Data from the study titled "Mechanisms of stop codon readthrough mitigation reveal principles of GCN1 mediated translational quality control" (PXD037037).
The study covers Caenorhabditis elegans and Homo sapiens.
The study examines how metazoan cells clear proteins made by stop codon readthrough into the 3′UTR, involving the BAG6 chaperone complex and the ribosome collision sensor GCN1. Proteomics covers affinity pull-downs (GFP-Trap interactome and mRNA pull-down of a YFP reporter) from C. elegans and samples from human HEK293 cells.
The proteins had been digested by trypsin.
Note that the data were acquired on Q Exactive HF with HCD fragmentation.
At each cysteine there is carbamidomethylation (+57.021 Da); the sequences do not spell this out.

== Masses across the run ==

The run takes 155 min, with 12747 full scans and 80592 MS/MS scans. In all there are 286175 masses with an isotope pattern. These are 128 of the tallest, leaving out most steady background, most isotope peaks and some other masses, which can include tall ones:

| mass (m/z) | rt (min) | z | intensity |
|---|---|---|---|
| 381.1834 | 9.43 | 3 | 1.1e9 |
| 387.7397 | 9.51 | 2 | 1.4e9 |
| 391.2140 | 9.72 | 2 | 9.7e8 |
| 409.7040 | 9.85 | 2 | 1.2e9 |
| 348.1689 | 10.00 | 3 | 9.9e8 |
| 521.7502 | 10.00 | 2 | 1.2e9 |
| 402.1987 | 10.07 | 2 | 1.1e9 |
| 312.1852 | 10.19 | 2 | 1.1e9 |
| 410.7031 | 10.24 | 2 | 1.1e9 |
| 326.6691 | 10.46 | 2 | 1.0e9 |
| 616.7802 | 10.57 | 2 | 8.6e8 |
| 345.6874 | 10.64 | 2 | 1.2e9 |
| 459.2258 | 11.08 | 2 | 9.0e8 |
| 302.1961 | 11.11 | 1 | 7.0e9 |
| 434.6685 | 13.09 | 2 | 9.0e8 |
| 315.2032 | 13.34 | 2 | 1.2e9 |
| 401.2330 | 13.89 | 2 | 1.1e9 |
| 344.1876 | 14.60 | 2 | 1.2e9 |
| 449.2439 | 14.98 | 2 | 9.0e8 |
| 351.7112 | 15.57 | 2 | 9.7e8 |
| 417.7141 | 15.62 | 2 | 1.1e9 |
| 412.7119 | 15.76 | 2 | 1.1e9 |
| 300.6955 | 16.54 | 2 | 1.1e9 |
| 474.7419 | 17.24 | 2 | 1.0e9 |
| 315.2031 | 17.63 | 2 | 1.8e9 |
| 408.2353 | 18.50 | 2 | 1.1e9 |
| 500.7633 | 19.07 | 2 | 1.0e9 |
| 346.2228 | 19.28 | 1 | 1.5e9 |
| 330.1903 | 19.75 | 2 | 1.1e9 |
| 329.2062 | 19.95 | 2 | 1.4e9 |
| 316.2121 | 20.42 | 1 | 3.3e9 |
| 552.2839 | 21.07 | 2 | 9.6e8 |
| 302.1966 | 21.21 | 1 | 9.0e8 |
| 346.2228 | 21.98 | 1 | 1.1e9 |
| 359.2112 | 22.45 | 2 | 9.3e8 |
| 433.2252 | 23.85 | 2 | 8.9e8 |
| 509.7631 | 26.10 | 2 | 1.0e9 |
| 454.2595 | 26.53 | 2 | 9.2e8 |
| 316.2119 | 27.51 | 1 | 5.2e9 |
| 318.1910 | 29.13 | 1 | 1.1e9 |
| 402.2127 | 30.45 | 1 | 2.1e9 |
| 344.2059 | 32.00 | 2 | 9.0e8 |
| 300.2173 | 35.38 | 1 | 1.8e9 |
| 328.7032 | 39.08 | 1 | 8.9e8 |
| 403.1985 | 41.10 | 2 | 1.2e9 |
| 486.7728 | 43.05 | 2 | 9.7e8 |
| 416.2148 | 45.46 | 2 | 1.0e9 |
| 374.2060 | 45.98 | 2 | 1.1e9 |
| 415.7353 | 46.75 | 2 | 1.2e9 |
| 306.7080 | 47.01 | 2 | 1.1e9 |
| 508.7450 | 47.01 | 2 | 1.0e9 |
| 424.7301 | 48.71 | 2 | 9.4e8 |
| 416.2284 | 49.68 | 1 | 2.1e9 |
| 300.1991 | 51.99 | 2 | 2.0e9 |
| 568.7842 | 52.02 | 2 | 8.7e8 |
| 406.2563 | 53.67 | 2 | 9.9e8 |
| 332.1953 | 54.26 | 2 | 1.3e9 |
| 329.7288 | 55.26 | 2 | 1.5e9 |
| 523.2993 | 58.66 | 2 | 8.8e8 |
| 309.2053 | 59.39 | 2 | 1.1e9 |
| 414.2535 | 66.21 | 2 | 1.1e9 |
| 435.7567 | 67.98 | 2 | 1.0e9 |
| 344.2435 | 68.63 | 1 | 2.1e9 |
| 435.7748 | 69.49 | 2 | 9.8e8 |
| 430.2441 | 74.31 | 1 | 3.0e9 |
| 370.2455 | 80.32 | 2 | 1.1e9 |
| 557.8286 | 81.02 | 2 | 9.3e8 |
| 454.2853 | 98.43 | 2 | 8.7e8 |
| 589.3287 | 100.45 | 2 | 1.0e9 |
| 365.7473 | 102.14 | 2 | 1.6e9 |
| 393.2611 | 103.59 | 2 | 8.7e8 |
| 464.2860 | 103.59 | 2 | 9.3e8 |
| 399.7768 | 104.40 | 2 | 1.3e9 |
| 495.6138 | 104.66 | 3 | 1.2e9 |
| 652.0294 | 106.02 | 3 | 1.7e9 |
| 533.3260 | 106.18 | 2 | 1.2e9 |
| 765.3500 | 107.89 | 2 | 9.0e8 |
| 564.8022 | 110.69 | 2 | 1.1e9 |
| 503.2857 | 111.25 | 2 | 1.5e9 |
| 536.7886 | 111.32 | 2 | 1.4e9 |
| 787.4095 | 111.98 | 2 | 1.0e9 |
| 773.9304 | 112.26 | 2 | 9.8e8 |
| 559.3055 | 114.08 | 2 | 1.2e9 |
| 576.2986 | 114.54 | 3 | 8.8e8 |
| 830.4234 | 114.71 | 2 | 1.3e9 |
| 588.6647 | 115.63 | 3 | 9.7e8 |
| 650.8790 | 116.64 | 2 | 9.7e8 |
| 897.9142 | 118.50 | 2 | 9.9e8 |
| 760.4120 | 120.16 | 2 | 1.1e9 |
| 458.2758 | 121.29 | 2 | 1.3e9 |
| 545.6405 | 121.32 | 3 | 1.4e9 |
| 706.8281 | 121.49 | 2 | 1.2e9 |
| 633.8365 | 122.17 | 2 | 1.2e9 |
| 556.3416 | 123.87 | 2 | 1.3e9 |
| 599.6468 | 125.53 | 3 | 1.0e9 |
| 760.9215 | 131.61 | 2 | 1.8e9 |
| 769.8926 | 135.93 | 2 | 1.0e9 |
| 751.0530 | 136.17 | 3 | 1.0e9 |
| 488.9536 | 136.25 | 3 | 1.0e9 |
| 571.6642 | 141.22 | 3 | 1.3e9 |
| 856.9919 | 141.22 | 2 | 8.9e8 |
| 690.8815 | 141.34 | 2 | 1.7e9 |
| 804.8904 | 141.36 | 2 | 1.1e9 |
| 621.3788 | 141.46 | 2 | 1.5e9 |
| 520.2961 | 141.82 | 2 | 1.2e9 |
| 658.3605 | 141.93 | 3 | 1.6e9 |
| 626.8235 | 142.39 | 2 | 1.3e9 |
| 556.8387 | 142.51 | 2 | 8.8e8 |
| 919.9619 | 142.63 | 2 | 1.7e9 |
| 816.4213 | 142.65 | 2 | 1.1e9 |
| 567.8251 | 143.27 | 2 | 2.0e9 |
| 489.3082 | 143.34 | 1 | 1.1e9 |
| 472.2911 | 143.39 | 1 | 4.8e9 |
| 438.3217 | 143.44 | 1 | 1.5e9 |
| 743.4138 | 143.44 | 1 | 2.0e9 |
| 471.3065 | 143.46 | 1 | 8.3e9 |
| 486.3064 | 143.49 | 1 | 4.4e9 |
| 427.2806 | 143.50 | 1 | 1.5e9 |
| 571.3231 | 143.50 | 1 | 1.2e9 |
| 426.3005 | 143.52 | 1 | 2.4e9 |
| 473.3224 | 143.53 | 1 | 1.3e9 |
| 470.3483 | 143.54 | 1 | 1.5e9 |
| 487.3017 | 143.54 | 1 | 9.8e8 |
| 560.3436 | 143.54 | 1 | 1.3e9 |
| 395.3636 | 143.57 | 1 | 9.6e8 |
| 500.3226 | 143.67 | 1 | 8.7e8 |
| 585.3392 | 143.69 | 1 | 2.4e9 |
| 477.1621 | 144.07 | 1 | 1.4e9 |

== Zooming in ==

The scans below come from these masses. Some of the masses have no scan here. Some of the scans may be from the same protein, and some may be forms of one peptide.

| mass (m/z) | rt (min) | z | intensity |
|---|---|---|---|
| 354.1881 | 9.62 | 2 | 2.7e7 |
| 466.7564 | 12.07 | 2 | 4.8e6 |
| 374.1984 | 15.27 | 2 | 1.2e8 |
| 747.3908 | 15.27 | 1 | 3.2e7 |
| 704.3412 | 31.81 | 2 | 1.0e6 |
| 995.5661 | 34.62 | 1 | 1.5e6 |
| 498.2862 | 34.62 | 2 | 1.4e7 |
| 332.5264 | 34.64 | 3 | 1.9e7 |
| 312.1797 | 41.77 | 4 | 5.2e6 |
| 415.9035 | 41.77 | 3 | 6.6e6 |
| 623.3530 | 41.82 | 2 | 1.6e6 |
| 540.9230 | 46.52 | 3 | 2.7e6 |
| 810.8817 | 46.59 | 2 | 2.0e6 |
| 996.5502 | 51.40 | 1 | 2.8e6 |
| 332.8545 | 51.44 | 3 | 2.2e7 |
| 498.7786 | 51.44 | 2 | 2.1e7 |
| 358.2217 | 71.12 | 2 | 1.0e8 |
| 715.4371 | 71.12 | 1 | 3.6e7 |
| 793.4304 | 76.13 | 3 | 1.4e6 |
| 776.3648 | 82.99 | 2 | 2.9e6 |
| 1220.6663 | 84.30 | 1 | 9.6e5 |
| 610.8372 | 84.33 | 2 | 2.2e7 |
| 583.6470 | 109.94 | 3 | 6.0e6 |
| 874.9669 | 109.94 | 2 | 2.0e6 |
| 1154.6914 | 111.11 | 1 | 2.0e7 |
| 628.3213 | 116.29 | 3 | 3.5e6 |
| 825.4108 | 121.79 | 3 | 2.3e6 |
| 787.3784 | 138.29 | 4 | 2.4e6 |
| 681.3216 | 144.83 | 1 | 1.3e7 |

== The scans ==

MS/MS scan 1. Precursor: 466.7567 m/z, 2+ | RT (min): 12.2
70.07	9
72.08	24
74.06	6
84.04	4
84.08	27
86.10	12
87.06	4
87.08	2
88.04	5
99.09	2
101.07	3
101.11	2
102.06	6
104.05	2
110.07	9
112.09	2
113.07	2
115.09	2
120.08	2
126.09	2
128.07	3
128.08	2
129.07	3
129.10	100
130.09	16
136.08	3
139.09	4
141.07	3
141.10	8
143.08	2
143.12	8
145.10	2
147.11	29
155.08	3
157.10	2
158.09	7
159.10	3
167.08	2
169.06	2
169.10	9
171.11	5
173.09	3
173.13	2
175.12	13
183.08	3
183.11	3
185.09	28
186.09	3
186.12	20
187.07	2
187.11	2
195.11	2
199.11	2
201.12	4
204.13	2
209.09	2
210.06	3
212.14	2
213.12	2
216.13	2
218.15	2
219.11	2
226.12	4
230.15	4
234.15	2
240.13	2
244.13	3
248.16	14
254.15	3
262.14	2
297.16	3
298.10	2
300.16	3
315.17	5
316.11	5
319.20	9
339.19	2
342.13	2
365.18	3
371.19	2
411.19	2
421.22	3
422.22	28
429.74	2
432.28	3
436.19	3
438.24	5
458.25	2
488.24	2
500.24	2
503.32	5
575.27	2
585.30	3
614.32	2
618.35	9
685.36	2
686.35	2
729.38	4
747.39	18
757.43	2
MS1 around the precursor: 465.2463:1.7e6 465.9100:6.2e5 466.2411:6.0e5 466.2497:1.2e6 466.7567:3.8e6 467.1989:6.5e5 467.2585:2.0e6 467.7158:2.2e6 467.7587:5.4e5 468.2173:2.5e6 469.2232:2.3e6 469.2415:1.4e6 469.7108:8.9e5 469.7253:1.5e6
Potential peptides:
1. GKEDALATK (confidence 99%)
Marked peaks:
129.10,y1-H2O
147.11,y1
84.08,imm K-NH3
186.12,b2
747.39,y7
130.09,y1-NH3
248.16,y2
86.10,imm L/I
169.10,b2-NH3
319.20,y3
618.35,y6
74.06,imm T
102.06,imm E
503.32,y5
316.11,int(EDA)
315.17,b3
438.24,y8++
88.04,imm D
729.38,y7-H2O
230.15,y2-H2O
84.04,imm E-H2O
432.28,y4
297.16,b3-H2O
300.16,int(DAL)
101.11,imm K
371.19,int(DALA)
429.74,y8-NH3++
298.10,int(EDA-H2O)
614.32,b6
685.36,b7

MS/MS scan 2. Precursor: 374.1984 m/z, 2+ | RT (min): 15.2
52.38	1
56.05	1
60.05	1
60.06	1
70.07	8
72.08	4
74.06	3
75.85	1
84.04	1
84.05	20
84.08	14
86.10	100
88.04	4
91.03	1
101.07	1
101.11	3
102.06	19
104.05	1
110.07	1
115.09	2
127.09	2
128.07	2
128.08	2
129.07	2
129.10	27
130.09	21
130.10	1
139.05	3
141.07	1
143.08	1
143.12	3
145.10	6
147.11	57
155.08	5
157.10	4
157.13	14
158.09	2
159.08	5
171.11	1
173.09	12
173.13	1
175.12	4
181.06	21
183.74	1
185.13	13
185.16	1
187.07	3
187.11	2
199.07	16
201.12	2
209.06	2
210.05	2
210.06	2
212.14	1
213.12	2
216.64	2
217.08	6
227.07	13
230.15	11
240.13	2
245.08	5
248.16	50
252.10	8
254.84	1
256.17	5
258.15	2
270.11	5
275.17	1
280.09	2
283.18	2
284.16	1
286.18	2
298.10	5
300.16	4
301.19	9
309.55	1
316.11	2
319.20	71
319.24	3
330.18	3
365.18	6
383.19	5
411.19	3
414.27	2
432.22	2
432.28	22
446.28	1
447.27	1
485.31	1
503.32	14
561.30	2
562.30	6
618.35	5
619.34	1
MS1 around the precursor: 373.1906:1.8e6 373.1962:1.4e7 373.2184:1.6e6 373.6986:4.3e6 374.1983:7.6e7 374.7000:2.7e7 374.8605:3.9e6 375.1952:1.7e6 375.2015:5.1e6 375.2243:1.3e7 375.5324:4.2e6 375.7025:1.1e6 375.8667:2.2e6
Against scan 1, the neutral mass is about 185.12 Da lighter. Recurring here: that scan's y1, y2, y3, y4, y5 and y6.
Potential peptides:
1. EDALATK (confidence 99%)
Marked peaks:
86.10,imm L/I
319.20,y3
147.11,y1
248.16,y2
129.10,y1-H2O
432.28,y4
130.09,y1-NH3
84.05,imm E-H2O
102.06,a1
503.32,y5
84.08,imm K-NH3
157.13,int(AL-CO)
185.13,int(AL)
227.07,b2-H2O
173.09,int(AT)
230.15,y2-H2O
301.19,y3-H2O
217.08,a2
145.10,int(AT-CO)
245.08,b2
298.10,b3-H2O
159.08,int(DA-CO)
155.08,int(AT-H2O)
256.17,int(ALA)
618.35,y6
300.16,int(DAL)
88.04,imm D
187.07,int(DA)
101.11,imm K
411.19,b4-H2O
74.06,imm T
216.64,y4++
414.27,y4-H2O
316.11,b3
286.18,int(LAT)
485.31,y5-H2O

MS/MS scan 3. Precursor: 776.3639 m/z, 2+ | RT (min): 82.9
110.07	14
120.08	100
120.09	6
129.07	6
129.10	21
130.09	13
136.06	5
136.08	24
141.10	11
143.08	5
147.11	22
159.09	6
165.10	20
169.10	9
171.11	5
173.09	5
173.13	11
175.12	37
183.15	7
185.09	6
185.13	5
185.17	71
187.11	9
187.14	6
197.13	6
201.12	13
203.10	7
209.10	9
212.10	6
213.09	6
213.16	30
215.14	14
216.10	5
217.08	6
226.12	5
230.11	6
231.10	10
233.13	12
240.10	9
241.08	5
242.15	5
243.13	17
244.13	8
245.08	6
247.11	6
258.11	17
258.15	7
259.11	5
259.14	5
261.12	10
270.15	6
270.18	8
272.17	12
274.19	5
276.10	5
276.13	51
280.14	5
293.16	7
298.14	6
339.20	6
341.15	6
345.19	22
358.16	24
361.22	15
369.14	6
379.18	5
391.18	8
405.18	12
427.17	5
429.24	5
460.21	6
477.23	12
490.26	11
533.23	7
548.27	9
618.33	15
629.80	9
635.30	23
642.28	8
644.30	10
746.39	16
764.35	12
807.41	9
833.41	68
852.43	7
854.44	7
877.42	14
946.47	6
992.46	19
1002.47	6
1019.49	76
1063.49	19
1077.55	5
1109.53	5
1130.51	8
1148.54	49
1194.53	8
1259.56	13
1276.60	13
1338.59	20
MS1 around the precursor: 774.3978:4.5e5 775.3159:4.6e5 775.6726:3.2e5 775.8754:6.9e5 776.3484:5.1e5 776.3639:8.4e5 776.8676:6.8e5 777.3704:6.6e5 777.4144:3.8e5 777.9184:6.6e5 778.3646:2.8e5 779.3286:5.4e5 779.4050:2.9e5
Potential peptides:
1. GAFQEWSQQESVR (confidence 99%)
Marked peaks:
120.08,imm F
1019.49,y8
833.41,y7
276.13,b3
1148.54,y9
175.12,y1
746.39,y6
361.22,y3
618.33,y5
1276.60,y10
1259.56,y10-NH3
405.18,int(FQE)
490.26,y4
629.80,y10-H2O++
1130.51,y9-H2O
533.23,b5
129.07,b2
159.09,imm W
1002.47,y8-NH3
274.19,y2

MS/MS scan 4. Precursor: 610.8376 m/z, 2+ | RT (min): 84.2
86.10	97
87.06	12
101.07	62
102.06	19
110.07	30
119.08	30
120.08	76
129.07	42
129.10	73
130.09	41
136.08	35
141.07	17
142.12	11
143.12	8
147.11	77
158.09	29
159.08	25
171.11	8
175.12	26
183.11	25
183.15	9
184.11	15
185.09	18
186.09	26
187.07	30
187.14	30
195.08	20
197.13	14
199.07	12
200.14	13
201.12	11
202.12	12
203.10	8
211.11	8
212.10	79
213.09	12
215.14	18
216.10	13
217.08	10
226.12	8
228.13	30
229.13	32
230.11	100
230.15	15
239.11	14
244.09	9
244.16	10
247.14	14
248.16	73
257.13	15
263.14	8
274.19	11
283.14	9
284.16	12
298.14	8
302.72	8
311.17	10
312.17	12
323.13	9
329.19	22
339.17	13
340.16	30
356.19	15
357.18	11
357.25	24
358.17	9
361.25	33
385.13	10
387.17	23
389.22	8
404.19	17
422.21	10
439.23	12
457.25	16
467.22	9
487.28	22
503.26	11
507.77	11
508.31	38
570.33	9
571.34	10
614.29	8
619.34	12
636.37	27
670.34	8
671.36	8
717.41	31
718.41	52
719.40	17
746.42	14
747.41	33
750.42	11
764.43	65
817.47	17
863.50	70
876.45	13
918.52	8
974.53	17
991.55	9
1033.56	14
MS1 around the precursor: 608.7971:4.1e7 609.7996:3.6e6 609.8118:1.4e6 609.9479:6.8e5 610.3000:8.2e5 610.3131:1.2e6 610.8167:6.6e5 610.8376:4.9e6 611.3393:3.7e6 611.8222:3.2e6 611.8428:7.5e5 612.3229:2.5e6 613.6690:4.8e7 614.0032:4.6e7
Potential peptides:
1. GATQVQQFLTK (confidence 99%)
Marked peaks:
230.11,b3
86.10,imm L/I
212.10,b3-H2O
147.11,y1
120.08,imm F
248.16,y2
129.10,y1-H2O
863.50,y7
764.43,y6
101.07,a2
129.07,b2
130.09,y1-NH3
508.31,y4
747.41,y6-NH3
361.25,y3
229.13,int(QQ-CO)
340.16,b4-H2O
187.14,int(LT-CO)
228.13,int(QV)
636.37,y5
487.28,y8-H2O++
215.14,int(LT)
974.53,y8-NH3
404.19,int(QQF)
457.25,b5
257.13,int(QQ)
230.15,y2-H2O
356.19,int(QVQ)
197.13,int(LT-H2O)
746.42,y6-H2O
200.14,int(QV-CO)
202.12,a3
439.23,b5-H2O
619.34,y5-NH3
503.26,int(VQQF)
991.55,y8
358.17,b4
389.22,int(QFL)

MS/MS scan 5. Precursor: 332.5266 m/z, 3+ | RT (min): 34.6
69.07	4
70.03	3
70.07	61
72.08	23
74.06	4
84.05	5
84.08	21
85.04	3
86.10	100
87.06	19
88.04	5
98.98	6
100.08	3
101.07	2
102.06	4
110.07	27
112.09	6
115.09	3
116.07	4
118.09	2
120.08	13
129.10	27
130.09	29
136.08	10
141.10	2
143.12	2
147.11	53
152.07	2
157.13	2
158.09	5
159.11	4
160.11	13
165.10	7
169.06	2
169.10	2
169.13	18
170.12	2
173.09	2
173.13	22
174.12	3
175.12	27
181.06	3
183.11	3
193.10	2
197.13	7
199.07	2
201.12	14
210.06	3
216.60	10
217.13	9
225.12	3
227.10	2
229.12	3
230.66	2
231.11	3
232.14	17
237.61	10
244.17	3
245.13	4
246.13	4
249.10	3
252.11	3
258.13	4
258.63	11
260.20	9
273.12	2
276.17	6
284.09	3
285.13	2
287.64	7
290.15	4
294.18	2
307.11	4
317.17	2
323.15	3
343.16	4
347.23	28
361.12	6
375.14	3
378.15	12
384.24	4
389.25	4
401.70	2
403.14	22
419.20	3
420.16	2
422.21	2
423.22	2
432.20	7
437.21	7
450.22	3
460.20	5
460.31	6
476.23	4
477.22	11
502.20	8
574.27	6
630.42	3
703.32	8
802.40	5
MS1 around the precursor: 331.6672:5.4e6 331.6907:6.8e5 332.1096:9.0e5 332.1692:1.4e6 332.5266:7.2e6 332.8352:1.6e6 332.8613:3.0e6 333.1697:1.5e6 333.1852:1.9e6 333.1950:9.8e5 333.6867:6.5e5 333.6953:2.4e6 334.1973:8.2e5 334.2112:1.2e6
Potential peptides:
1. NGGHAVISIK (confidence 99%)
Marked peaks:
86.10,imm L/I
147.11,y1
130.09,y1-NH3
347.23,y3
129.10,y1-H2O
110.07,imm H
72.08,imm V
84.08,imm K-NH3
87.06,a1
260.20,y2
460.31,y4
384.24,y7++
74.06,y1++
252.11,int(GGH)
323.15,int(GGHA)
174.12,y3++
630.42,y6
420.16,b5-NH3
230.66,y4++

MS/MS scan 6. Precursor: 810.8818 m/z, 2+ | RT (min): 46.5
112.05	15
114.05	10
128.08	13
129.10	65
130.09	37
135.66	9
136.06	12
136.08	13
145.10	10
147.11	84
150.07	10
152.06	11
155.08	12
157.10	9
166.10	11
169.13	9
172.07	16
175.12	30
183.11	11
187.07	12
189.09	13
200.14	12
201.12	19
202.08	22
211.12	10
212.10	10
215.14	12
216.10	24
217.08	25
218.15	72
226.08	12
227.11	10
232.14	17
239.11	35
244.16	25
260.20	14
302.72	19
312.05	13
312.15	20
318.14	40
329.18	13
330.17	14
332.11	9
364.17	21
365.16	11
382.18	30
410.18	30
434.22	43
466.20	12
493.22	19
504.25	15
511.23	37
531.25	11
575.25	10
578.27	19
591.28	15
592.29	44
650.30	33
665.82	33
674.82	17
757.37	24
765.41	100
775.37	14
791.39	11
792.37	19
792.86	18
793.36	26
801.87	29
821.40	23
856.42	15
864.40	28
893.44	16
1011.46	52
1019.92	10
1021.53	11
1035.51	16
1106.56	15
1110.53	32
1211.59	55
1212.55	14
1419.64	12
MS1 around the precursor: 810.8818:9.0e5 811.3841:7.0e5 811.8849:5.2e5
Potential peptides:
1. GNTHTVFVDTDSEAK (confidence 99%)
Marked peaks:
147.11,y1
218.15,y2
129.10,y1-H2O
1211.59,y11
1011.46,y9
592.29,b6-H2O
434.22,y4
511.23,b5
130.09,y1-NH3
239.11,int(TH)
650.30,y6
665.82,y12-H2O++
1110.53,y10
382.18,a4
410.18,b4
801.87,precursor-H2O++
864.40,y8
217.08,int(DT)
216.10,int(NT)
757.37,b7
493.22,b5-H2O
201.12,y2-NH3
674.82,y12++
172.07,b2
330.17,y3-NH3
189.09,int(DT-CO)
329.18,y3-H2O
200.14,y2-H2O
211.12,int(TH-CO)

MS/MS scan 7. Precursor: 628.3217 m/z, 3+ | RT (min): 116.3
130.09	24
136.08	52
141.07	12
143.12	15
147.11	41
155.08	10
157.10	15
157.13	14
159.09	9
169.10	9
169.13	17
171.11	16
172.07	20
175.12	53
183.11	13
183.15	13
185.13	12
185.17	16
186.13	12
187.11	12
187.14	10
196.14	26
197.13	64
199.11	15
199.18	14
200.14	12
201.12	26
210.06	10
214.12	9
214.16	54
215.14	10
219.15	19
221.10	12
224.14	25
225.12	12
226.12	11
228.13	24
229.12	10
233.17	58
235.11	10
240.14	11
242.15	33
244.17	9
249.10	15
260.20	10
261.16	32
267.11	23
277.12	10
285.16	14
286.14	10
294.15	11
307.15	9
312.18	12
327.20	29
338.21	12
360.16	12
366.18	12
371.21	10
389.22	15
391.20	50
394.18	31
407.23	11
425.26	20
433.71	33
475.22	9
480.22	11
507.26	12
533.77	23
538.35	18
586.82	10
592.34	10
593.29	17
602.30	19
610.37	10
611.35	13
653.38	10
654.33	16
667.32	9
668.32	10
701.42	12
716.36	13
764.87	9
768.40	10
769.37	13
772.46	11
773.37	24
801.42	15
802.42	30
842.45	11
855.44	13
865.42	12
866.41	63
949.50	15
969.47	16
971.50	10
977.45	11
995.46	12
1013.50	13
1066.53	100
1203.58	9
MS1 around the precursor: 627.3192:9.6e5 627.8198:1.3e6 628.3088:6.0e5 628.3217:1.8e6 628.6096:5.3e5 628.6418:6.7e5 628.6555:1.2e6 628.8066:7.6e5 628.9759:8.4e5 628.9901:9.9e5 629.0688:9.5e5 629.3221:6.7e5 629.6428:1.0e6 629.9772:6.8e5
Potential peptides:
1. [Gln->pyro-Glu]-QLLNVEHPNSDDILHR (confidence 99%)
Marked peaks:
1066.53,y9
197.13,a2
175.12,y1
261.16,y4-NH3++
327.20,int(LNV)
773.37,y13++
533.77,y9++
425.26,y3
602.30,y10++
538.35,y4
593.29,y10-H2O++
969.47,y8
716.36,y12++
855.44,y7
338.21,b3
366.18,int(VEH)
225.12,b2
312.18,y2
480.22,int(NVEH)
768.40,y6
653.38,y5
1203.58,y10
764.87,y13-NH3++

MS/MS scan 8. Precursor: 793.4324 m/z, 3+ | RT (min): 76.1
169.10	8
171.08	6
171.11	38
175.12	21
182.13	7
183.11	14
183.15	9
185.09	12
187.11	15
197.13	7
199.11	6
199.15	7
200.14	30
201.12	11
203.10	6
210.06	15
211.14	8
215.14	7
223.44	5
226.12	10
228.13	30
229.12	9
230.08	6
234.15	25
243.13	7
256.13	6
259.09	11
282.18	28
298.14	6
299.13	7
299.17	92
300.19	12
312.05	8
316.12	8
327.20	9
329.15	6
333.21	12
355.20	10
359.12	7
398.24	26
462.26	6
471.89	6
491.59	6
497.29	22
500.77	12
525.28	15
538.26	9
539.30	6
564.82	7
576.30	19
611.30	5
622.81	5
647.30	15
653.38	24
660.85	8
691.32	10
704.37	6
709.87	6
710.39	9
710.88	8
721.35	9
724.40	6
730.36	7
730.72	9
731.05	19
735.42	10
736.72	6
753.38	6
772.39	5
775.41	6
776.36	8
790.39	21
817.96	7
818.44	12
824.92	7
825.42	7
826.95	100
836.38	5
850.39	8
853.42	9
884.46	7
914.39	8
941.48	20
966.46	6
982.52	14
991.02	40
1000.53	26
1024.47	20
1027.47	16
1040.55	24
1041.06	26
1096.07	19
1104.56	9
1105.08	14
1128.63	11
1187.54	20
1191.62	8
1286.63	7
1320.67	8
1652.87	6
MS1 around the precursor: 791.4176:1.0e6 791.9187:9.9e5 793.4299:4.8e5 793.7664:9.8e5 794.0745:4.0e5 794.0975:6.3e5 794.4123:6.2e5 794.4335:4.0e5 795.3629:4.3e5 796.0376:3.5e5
Potential peptides:
1. AVQVVNDPGRVDKPIVDNEVSK (confidence 99%)
Marked peaks:
826.95,y15++
299.17,b3
991.02,y18++
171.11,b2
228.13,int(VQ)
200.14,int(VQ-CO)
398.24,b4
1000.53,y9
234.15,y2
653.38,int(PGRVDK)
1040.55,y19++
790.39,y7
941.48,y17++
1096.07,y20-NH3++
576.30,y5
187.11,int(VS)
525.28,int(PGRVD)
982.52,y9-H2O
500.77,y9++
818.44,y15-NH3++
333.21,y3
201.12,int(EV-CO)
1128.63,y10
691.32,y6
183.15,int(PI-CO)
229.12,int(EV)
327.20,int(VQV)
169.10,int(VS-H2O)
211.14,int(PI)
817.96,y15-H2O++
564.82,y10++
884.46,y16++
199.15,int(VV)
359.12,int(DNE)
329.15,int(VND)
736.72,y20+++
462.26,y4
772.39,y7-H2O

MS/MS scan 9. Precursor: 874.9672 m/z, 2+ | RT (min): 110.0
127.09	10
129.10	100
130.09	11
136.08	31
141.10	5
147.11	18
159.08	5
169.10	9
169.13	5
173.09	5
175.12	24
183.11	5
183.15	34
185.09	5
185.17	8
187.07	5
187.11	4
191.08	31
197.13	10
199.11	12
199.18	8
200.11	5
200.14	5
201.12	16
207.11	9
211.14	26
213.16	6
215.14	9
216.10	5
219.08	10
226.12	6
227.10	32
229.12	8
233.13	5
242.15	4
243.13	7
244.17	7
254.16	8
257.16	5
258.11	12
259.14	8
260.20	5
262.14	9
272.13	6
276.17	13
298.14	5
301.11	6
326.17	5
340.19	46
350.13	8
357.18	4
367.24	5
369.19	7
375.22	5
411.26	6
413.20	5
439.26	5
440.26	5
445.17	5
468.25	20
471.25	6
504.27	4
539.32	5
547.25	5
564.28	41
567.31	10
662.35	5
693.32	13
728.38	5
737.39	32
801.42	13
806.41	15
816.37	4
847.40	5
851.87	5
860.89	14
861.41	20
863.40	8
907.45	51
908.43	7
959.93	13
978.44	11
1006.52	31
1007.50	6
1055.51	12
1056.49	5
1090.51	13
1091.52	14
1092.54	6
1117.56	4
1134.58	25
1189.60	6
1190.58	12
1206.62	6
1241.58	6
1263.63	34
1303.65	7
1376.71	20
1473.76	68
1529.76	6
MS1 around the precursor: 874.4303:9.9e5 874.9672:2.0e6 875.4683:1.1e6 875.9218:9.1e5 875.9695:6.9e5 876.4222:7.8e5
Potential peptides:
1. FKPLEQVTLEPYER (confidence 99%)
Marked peaks:
1473.76,y12
907.45,y7
340.19,int(PLE)
564.28,y4
1263.63,y10
737.39,y12++
136.08,imm Y
1006.52,y8
1134.58,y9
175.12,y1
1376.71,y11
468.25,int(PLEQ)
806.41,y6
693.32,y5
276.17,b2
801.42,y13++
567.31,int(PLEQV)
259.14,b2-NH3
547.25,y4-NH3
728.38,y12-H2O++
1117.56,y9-NH3
357.18,int(EQV)

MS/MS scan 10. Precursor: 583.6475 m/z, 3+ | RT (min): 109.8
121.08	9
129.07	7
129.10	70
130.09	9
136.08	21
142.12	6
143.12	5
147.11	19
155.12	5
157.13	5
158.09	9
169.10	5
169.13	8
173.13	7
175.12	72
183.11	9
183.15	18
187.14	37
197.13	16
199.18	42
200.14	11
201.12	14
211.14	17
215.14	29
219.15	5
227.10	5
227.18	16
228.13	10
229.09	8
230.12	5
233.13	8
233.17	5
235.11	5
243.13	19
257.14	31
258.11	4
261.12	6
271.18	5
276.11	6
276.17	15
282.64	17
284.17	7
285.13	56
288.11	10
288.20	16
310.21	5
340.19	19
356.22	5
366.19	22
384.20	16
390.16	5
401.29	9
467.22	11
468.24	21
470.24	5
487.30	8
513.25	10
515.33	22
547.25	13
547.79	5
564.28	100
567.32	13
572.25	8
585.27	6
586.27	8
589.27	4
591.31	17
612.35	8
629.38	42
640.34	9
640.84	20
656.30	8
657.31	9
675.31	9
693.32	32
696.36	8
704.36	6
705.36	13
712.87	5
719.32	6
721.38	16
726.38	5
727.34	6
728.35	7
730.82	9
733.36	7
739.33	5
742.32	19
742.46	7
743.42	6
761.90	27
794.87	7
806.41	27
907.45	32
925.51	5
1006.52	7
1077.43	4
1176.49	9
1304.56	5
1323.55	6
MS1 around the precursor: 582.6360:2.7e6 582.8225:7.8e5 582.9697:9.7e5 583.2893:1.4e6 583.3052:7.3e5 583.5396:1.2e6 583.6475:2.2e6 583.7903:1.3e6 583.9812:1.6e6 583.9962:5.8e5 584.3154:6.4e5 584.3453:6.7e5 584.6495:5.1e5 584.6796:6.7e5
Same neutral mass as scan 9, in a different charge state and at about the same time. The peaks in common include that scan's b2, y1, y4, y5, y6, y7 and y8.
Potential peptides:
1. FKPLEQVTLEPYER (confidence 99%)
Marked peaks:
564.28,y4
175.12,y1
907.45,y7
693.32,y5
806.41,y6
136.08,imm Y
468.24,int(PLEQ)
340.19,int(PLE)
282.64,y4++
276.17,b2
547.25,y4-NH3
567.32,int(PLEQV)
467.22,y3
158.09,y1-NH3
675.31,y5-H2O
1006.52,y8
925.51,b8-H2O
726.38,b6-NH3

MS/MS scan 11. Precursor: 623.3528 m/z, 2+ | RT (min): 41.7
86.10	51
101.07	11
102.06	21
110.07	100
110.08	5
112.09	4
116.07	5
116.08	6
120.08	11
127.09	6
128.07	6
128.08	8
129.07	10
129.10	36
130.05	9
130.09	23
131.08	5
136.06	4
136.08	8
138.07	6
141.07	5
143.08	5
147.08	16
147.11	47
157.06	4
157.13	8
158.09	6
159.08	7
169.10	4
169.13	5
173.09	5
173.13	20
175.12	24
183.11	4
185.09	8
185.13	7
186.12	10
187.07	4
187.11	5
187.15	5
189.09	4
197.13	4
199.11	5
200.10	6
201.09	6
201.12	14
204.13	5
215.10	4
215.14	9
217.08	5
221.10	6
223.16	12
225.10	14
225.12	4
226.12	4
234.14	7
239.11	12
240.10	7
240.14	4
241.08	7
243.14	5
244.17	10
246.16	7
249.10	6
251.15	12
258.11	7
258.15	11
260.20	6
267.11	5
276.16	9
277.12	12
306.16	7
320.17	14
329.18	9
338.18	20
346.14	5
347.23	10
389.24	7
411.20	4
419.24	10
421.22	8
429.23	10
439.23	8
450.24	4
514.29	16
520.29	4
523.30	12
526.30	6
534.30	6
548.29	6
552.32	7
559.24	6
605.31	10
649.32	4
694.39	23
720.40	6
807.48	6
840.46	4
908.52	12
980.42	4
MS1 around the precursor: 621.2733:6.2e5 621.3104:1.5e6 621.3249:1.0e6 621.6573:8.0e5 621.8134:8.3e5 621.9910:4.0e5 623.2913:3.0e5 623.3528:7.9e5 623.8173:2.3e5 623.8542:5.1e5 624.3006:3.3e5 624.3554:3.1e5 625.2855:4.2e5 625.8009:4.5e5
Potential peptides:
1. SLHTIPAHIEK (confidence 99%)
Marked peaks:
110.07,imm H
86.10,imm L/I
147.11,y1
129.10,y1-H2O
130.09,y1-NH3
694.39,y6
102.06,imm E
338.18,b3
173.13,a2
514.29,y9-H2O++
320.17,b3-H2O
201.12,b2
251.15,int(LH)
239.11,int(HT)
223.16,int(LH-CO)
523.30,y9++
908.52,y8
258.15,y2-H2O
419.24,int(IPAH)
429.23,b8++
276.16,y2
215.14,int(TI)
421.22,b4-H2O
439.23,b4
306.16,int(PAH)
552.32,b5
389.24,y3
548.29,int(PAHIE)
720.40,b7
526.30,y4
221.10,int(HT-H2O)
534.30,b5-H2O
807.48,y7
243.14,int(IE)
187.15,int(TI-CO)
225.12,int(IE-H2O)
169.10,int(PA)
183.11,b2-H2O
197.13,int(TI-H2O)

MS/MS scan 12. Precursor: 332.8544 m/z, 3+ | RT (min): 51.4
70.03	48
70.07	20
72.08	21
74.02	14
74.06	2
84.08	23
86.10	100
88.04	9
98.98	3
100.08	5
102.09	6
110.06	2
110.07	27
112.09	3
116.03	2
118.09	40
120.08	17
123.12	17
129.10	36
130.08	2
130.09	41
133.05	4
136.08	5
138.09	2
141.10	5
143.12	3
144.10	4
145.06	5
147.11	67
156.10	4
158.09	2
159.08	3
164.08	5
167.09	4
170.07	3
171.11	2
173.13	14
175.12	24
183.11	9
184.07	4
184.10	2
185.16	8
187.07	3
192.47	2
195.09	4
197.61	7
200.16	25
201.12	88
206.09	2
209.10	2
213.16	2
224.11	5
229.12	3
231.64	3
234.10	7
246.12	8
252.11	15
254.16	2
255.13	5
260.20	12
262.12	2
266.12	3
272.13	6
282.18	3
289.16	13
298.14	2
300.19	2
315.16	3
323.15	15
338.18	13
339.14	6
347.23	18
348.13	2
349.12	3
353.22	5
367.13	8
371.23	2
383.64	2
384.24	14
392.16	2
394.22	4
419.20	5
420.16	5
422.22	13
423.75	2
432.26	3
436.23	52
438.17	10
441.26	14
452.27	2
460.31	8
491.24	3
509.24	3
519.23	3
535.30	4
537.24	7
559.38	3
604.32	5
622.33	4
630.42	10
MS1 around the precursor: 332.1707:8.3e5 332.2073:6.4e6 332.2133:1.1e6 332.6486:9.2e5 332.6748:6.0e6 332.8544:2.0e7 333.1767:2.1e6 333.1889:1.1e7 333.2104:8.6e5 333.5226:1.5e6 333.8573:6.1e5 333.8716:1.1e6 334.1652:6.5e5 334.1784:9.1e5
Relative to scan 5, this peptide measures about 0.98 Da heavier. The peaks in common include that scan's y1, y1++, y2, y3, y4, y6 and y7++.
Potential peptides:
1. N[Deamidated]GGHAVISIK (confidence 99%)
Marked peaks:
86.10,imm L/I
147.11,y1
130.09,y1-NH3
129.10,y1-H2O
110.07,imm H
84.08,imm K-NH3
72.08,imm V
347.23,y3
323.15,int(GGHA)
252.11,int(GGH)
441.26,y9++
384.24,y7++
260.20,y2
630.42,y6
438.17,b5
88.04,a1
367.13,b4
460.31,y4
537.24,b6
339.14,a4
145.06,a2
420.16,b5-H2O
184.07,b4++
559.38,y5
432.26,y9-H2O++
266.12,int(GHA)
349.12,b4-H2O
519.23,b6-H2O
282.18,int(VIS-H2O)
300.19,int(VIS)
74.06,y1++
371.23,int(AVIS)

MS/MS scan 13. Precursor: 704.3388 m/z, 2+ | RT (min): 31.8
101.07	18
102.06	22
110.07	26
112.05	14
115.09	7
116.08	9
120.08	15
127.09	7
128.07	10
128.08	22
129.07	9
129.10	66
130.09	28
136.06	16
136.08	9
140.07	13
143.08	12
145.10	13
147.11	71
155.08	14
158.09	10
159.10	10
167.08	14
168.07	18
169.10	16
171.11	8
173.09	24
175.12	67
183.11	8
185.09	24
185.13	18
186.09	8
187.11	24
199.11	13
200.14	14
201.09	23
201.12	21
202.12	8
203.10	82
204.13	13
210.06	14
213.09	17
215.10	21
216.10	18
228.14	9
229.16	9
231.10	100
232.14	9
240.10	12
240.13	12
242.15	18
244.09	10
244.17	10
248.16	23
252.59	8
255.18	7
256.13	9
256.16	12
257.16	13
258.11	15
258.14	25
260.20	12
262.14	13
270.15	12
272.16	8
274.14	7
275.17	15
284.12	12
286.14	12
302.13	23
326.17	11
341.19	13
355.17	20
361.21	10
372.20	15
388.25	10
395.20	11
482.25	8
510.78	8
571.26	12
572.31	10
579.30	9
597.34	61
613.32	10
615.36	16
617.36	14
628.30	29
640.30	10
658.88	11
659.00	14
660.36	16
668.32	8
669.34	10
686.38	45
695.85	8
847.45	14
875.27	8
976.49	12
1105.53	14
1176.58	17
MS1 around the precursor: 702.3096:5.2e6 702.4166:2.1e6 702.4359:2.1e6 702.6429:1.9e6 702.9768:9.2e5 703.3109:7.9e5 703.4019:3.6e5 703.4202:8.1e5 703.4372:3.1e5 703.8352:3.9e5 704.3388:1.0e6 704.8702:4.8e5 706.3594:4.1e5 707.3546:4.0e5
Potential peptides:
1. TEAEETETQIQK isolated at M+1 (confidence 99%)
Marked peaks:
231.10,b2
203.10,a2
147.11,y1
129.10,y1-H2O
130.09,y1-NH3
258.14,y2-NH3
302.13,b3
102.06,imm E
101.07,imm Q
213.09,b2-H2O
1176.58,y10
275.17,y2
847.45,y7
617.36,y5
1105.53,y9
257.16,y2-H2O
976.49,y8
284.12,b3-H2O
388.25,y3
274.14,a3

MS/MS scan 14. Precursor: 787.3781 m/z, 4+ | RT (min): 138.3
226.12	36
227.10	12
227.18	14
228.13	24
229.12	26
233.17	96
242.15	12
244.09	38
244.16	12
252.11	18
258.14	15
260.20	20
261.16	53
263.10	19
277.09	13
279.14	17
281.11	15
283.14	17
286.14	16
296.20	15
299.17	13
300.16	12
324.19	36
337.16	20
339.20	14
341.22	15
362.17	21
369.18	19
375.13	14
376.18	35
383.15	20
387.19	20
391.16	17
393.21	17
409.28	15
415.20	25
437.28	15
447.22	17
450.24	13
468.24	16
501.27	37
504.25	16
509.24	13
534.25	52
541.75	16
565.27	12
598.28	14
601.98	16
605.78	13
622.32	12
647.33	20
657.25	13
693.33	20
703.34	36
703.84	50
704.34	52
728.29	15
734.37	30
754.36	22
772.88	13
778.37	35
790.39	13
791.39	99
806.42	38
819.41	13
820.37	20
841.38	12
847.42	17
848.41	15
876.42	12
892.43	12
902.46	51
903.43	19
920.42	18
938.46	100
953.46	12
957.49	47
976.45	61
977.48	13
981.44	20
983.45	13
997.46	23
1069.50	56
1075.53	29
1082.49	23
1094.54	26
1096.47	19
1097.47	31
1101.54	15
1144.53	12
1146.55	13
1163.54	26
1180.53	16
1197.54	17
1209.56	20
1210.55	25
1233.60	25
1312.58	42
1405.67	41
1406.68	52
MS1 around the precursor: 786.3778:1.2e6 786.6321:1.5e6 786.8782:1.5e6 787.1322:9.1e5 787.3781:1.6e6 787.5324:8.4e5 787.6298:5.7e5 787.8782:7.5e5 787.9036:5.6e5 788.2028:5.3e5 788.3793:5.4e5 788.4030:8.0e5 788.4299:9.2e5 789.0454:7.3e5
Potential peptides:
1. AQHIDQLM[Oxidation]EMEPQLEELHPDELENIK isolated at M+1 (confidence 90%)
Marked peaks:
902.46,y15++
957.49,y8
806.42,b7
1094.54,y9
1082.49,b9
693.33,b6
260.20,y2
337.16,b3
283.14,b5++
601.98,y15+++
541.75,b9++
450.24,b4
565.27,b5
953.46,b8

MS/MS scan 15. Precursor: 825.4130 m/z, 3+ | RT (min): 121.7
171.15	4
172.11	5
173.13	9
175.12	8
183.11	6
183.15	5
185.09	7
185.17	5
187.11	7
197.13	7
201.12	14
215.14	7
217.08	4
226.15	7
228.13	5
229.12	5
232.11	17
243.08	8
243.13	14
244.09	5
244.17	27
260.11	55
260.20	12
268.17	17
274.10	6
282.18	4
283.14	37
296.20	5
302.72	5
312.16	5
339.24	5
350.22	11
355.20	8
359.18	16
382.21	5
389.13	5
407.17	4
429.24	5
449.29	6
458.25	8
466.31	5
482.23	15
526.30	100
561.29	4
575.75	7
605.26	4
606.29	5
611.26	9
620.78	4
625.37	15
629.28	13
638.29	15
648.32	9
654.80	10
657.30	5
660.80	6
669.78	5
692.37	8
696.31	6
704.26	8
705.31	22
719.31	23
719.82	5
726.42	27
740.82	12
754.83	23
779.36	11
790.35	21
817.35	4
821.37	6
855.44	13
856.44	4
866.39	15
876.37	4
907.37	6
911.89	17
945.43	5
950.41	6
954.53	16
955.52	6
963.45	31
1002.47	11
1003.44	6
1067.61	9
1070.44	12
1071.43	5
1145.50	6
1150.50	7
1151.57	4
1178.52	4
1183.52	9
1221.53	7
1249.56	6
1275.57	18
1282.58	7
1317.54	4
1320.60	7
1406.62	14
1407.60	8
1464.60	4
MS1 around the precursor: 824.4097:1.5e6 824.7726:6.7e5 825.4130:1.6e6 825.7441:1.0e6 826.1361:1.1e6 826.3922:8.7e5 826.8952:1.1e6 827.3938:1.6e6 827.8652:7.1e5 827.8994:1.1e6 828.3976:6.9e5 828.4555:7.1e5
Potential peptides:
1. LVHVENYM[Oxidation]TDGMLEVTVPGQPK isolated at M+1 (confidence 99%)
Marked peaks:
526.30,y5
283.14,int(PGQ)
726.42,y7
244.17,y2
1275.57,b11
954.53,y9
638.29,b11++
625.37,y6
1406.62,b12
629.28,b11-H2O++
855.44,b7
1002.47,b8
350.22,b3
1067.61,y10
692.37,b6
355.20,y3-NH3
226.15,y2-H2O
274.10,int(TDG)
449.29,b4
185.17,a2
382.21,int(VPGQ)
429.24,y4

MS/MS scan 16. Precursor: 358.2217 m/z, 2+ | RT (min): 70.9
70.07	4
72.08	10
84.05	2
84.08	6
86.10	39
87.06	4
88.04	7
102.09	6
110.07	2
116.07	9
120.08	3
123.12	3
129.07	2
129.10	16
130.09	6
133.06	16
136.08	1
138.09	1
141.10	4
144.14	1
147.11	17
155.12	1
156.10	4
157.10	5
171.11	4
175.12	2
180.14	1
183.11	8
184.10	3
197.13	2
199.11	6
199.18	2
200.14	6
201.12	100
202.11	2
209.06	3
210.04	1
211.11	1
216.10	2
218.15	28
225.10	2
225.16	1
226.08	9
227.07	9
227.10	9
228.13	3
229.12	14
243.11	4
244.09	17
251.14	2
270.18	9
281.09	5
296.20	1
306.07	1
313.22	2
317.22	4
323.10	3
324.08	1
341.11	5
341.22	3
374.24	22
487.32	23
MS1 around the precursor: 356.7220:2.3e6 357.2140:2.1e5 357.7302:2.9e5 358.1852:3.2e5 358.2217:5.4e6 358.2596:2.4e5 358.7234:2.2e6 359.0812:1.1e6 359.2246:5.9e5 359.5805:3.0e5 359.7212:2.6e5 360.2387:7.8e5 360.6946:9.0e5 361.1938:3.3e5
Potential peptides:
1. DLLGVAK (confidence 85%)
Marked peaks:
201.12,a2
86.10,imm L/I
218.15,y2
487.32,y5
374.24,y4
147.11,y1
129.10,y1-H2O
229.12,b2
72.08,imm V
270.18,int(LGV)
88.04,a1
84.08,imm K-NH3
200.14,y2-H2O
130.09,y1-NH3
157.10,int(GV)
171.11,int(LG)
317.22,y3
341.22,int(LGVA)
228.13,int(GVA)
211.11,b2-H2O

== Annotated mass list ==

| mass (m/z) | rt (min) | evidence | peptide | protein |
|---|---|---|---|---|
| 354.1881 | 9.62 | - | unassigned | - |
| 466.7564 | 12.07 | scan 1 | GKEDALATK | fib-1 |
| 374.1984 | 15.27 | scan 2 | EDALATK | fib-1 |
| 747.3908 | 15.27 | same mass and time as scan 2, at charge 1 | EDALATK | fib-1 |
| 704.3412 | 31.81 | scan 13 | TEAEETETQIQK isolated at M+1 | C16C10.2 |
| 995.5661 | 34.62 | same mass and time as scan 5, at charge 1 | NGGHAVISIK | fib-1 |
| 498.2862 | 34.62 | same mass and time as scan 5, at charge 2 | NGGHAVISIK | fib-1 |
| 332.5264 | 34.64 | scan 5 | NGGHAVISIK | fib-1 |
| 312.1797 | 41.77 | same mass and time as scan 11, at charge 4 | SLHTIPAHIEK | hacl-1 |
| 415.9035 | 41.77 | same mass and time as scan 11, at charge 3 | SLHTIPAHIEK | hacl-1 |
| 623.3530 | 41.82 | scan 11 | SLHTIPAHIEK | hacl-1 |
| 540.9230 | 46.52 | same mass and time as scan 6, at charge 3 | GNTHTVFVDTDSEAK | C16C10.2 |
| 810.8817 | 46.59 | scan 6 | GNTHTVFVDTDSEAK | C16C10.2 |
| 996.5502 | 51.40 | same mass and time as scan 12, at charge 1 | N[Deamidated]GGHAVISIK | fib-1 |
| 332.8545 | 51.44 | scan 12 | N[Deamidated]GGHAVISIK | fib-1 |
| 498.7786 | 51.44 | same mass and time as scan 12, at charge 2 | N[Deamidated]GGHAVISIK | fib-1 |
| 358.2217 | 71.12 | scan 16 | DLLGVAK | fib-1 |
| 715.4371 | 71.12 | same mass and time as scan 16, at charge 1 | DLLGVAK | fib-1 |
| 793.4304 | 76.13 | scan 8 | AVQVVNDPGRVDKPIVDNEVSK | tpst-1 |
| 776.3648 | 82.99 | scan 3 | GAFQEWSQQESVR | hacl-1 |
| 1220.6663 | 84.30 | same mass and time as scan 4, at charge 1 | GATQVQQFLTK | hacl-1 |
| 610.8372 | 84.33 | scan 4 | GATQVQQFLTK | hacl-1 |
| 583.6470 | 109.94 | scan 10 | FKPLEQVTLEPYER | fib-1 |
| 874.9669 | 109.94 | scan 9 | FKPLEQVTLEPYER | fib-1 |
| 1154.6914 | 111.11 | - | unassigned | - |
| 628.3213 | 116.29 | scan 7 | [Gln->pyro-Glu]-QLLNVEHPNSDDILHR | unc-70 |
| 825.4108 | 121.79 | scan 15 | LVHVENYM[Oxidation]TDGMLEVTVPGQPK isolated at M+1 | MOSC domain-containing protein (O45394) |
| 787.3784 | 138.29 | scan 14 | AQHIDQLM[Oxidation]EMEPQLEELHPDELENIK isolated at M+1 | unc-70 |
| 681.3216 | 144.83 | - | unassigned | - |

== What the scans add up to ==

- Scans 1, 2, 5, 9, 10, 12 and 16: 5 peptides of rRNA 2'-O-methyltransferase fibrillarin (fib-1, Q22053). These scans cover residues 132-140, 230-236, 287-296 and 322-335 of its 352 residues.
- Scans 3, 4 and 11: 3 peptides of 2-hydroxyacyl-CoA lyase (hacl-1, Q17474). These scans cover residues 178-190, 201-211 and 288-298 of its 634 residues.
- Scans 6 and 13: 2 peptides of Probable U3 small nucleolar RNA-associated protein 11 (C16C10.2, Q09462). These scans cover residues 87-98 and 138-152 of its 262 residues.
- Scans 7 and 14: 2 peptides of Spectrin beta chain (unc-70, E0AHA7). These scans cover residues 973-988 and 1492-1517 of its 2326 residues.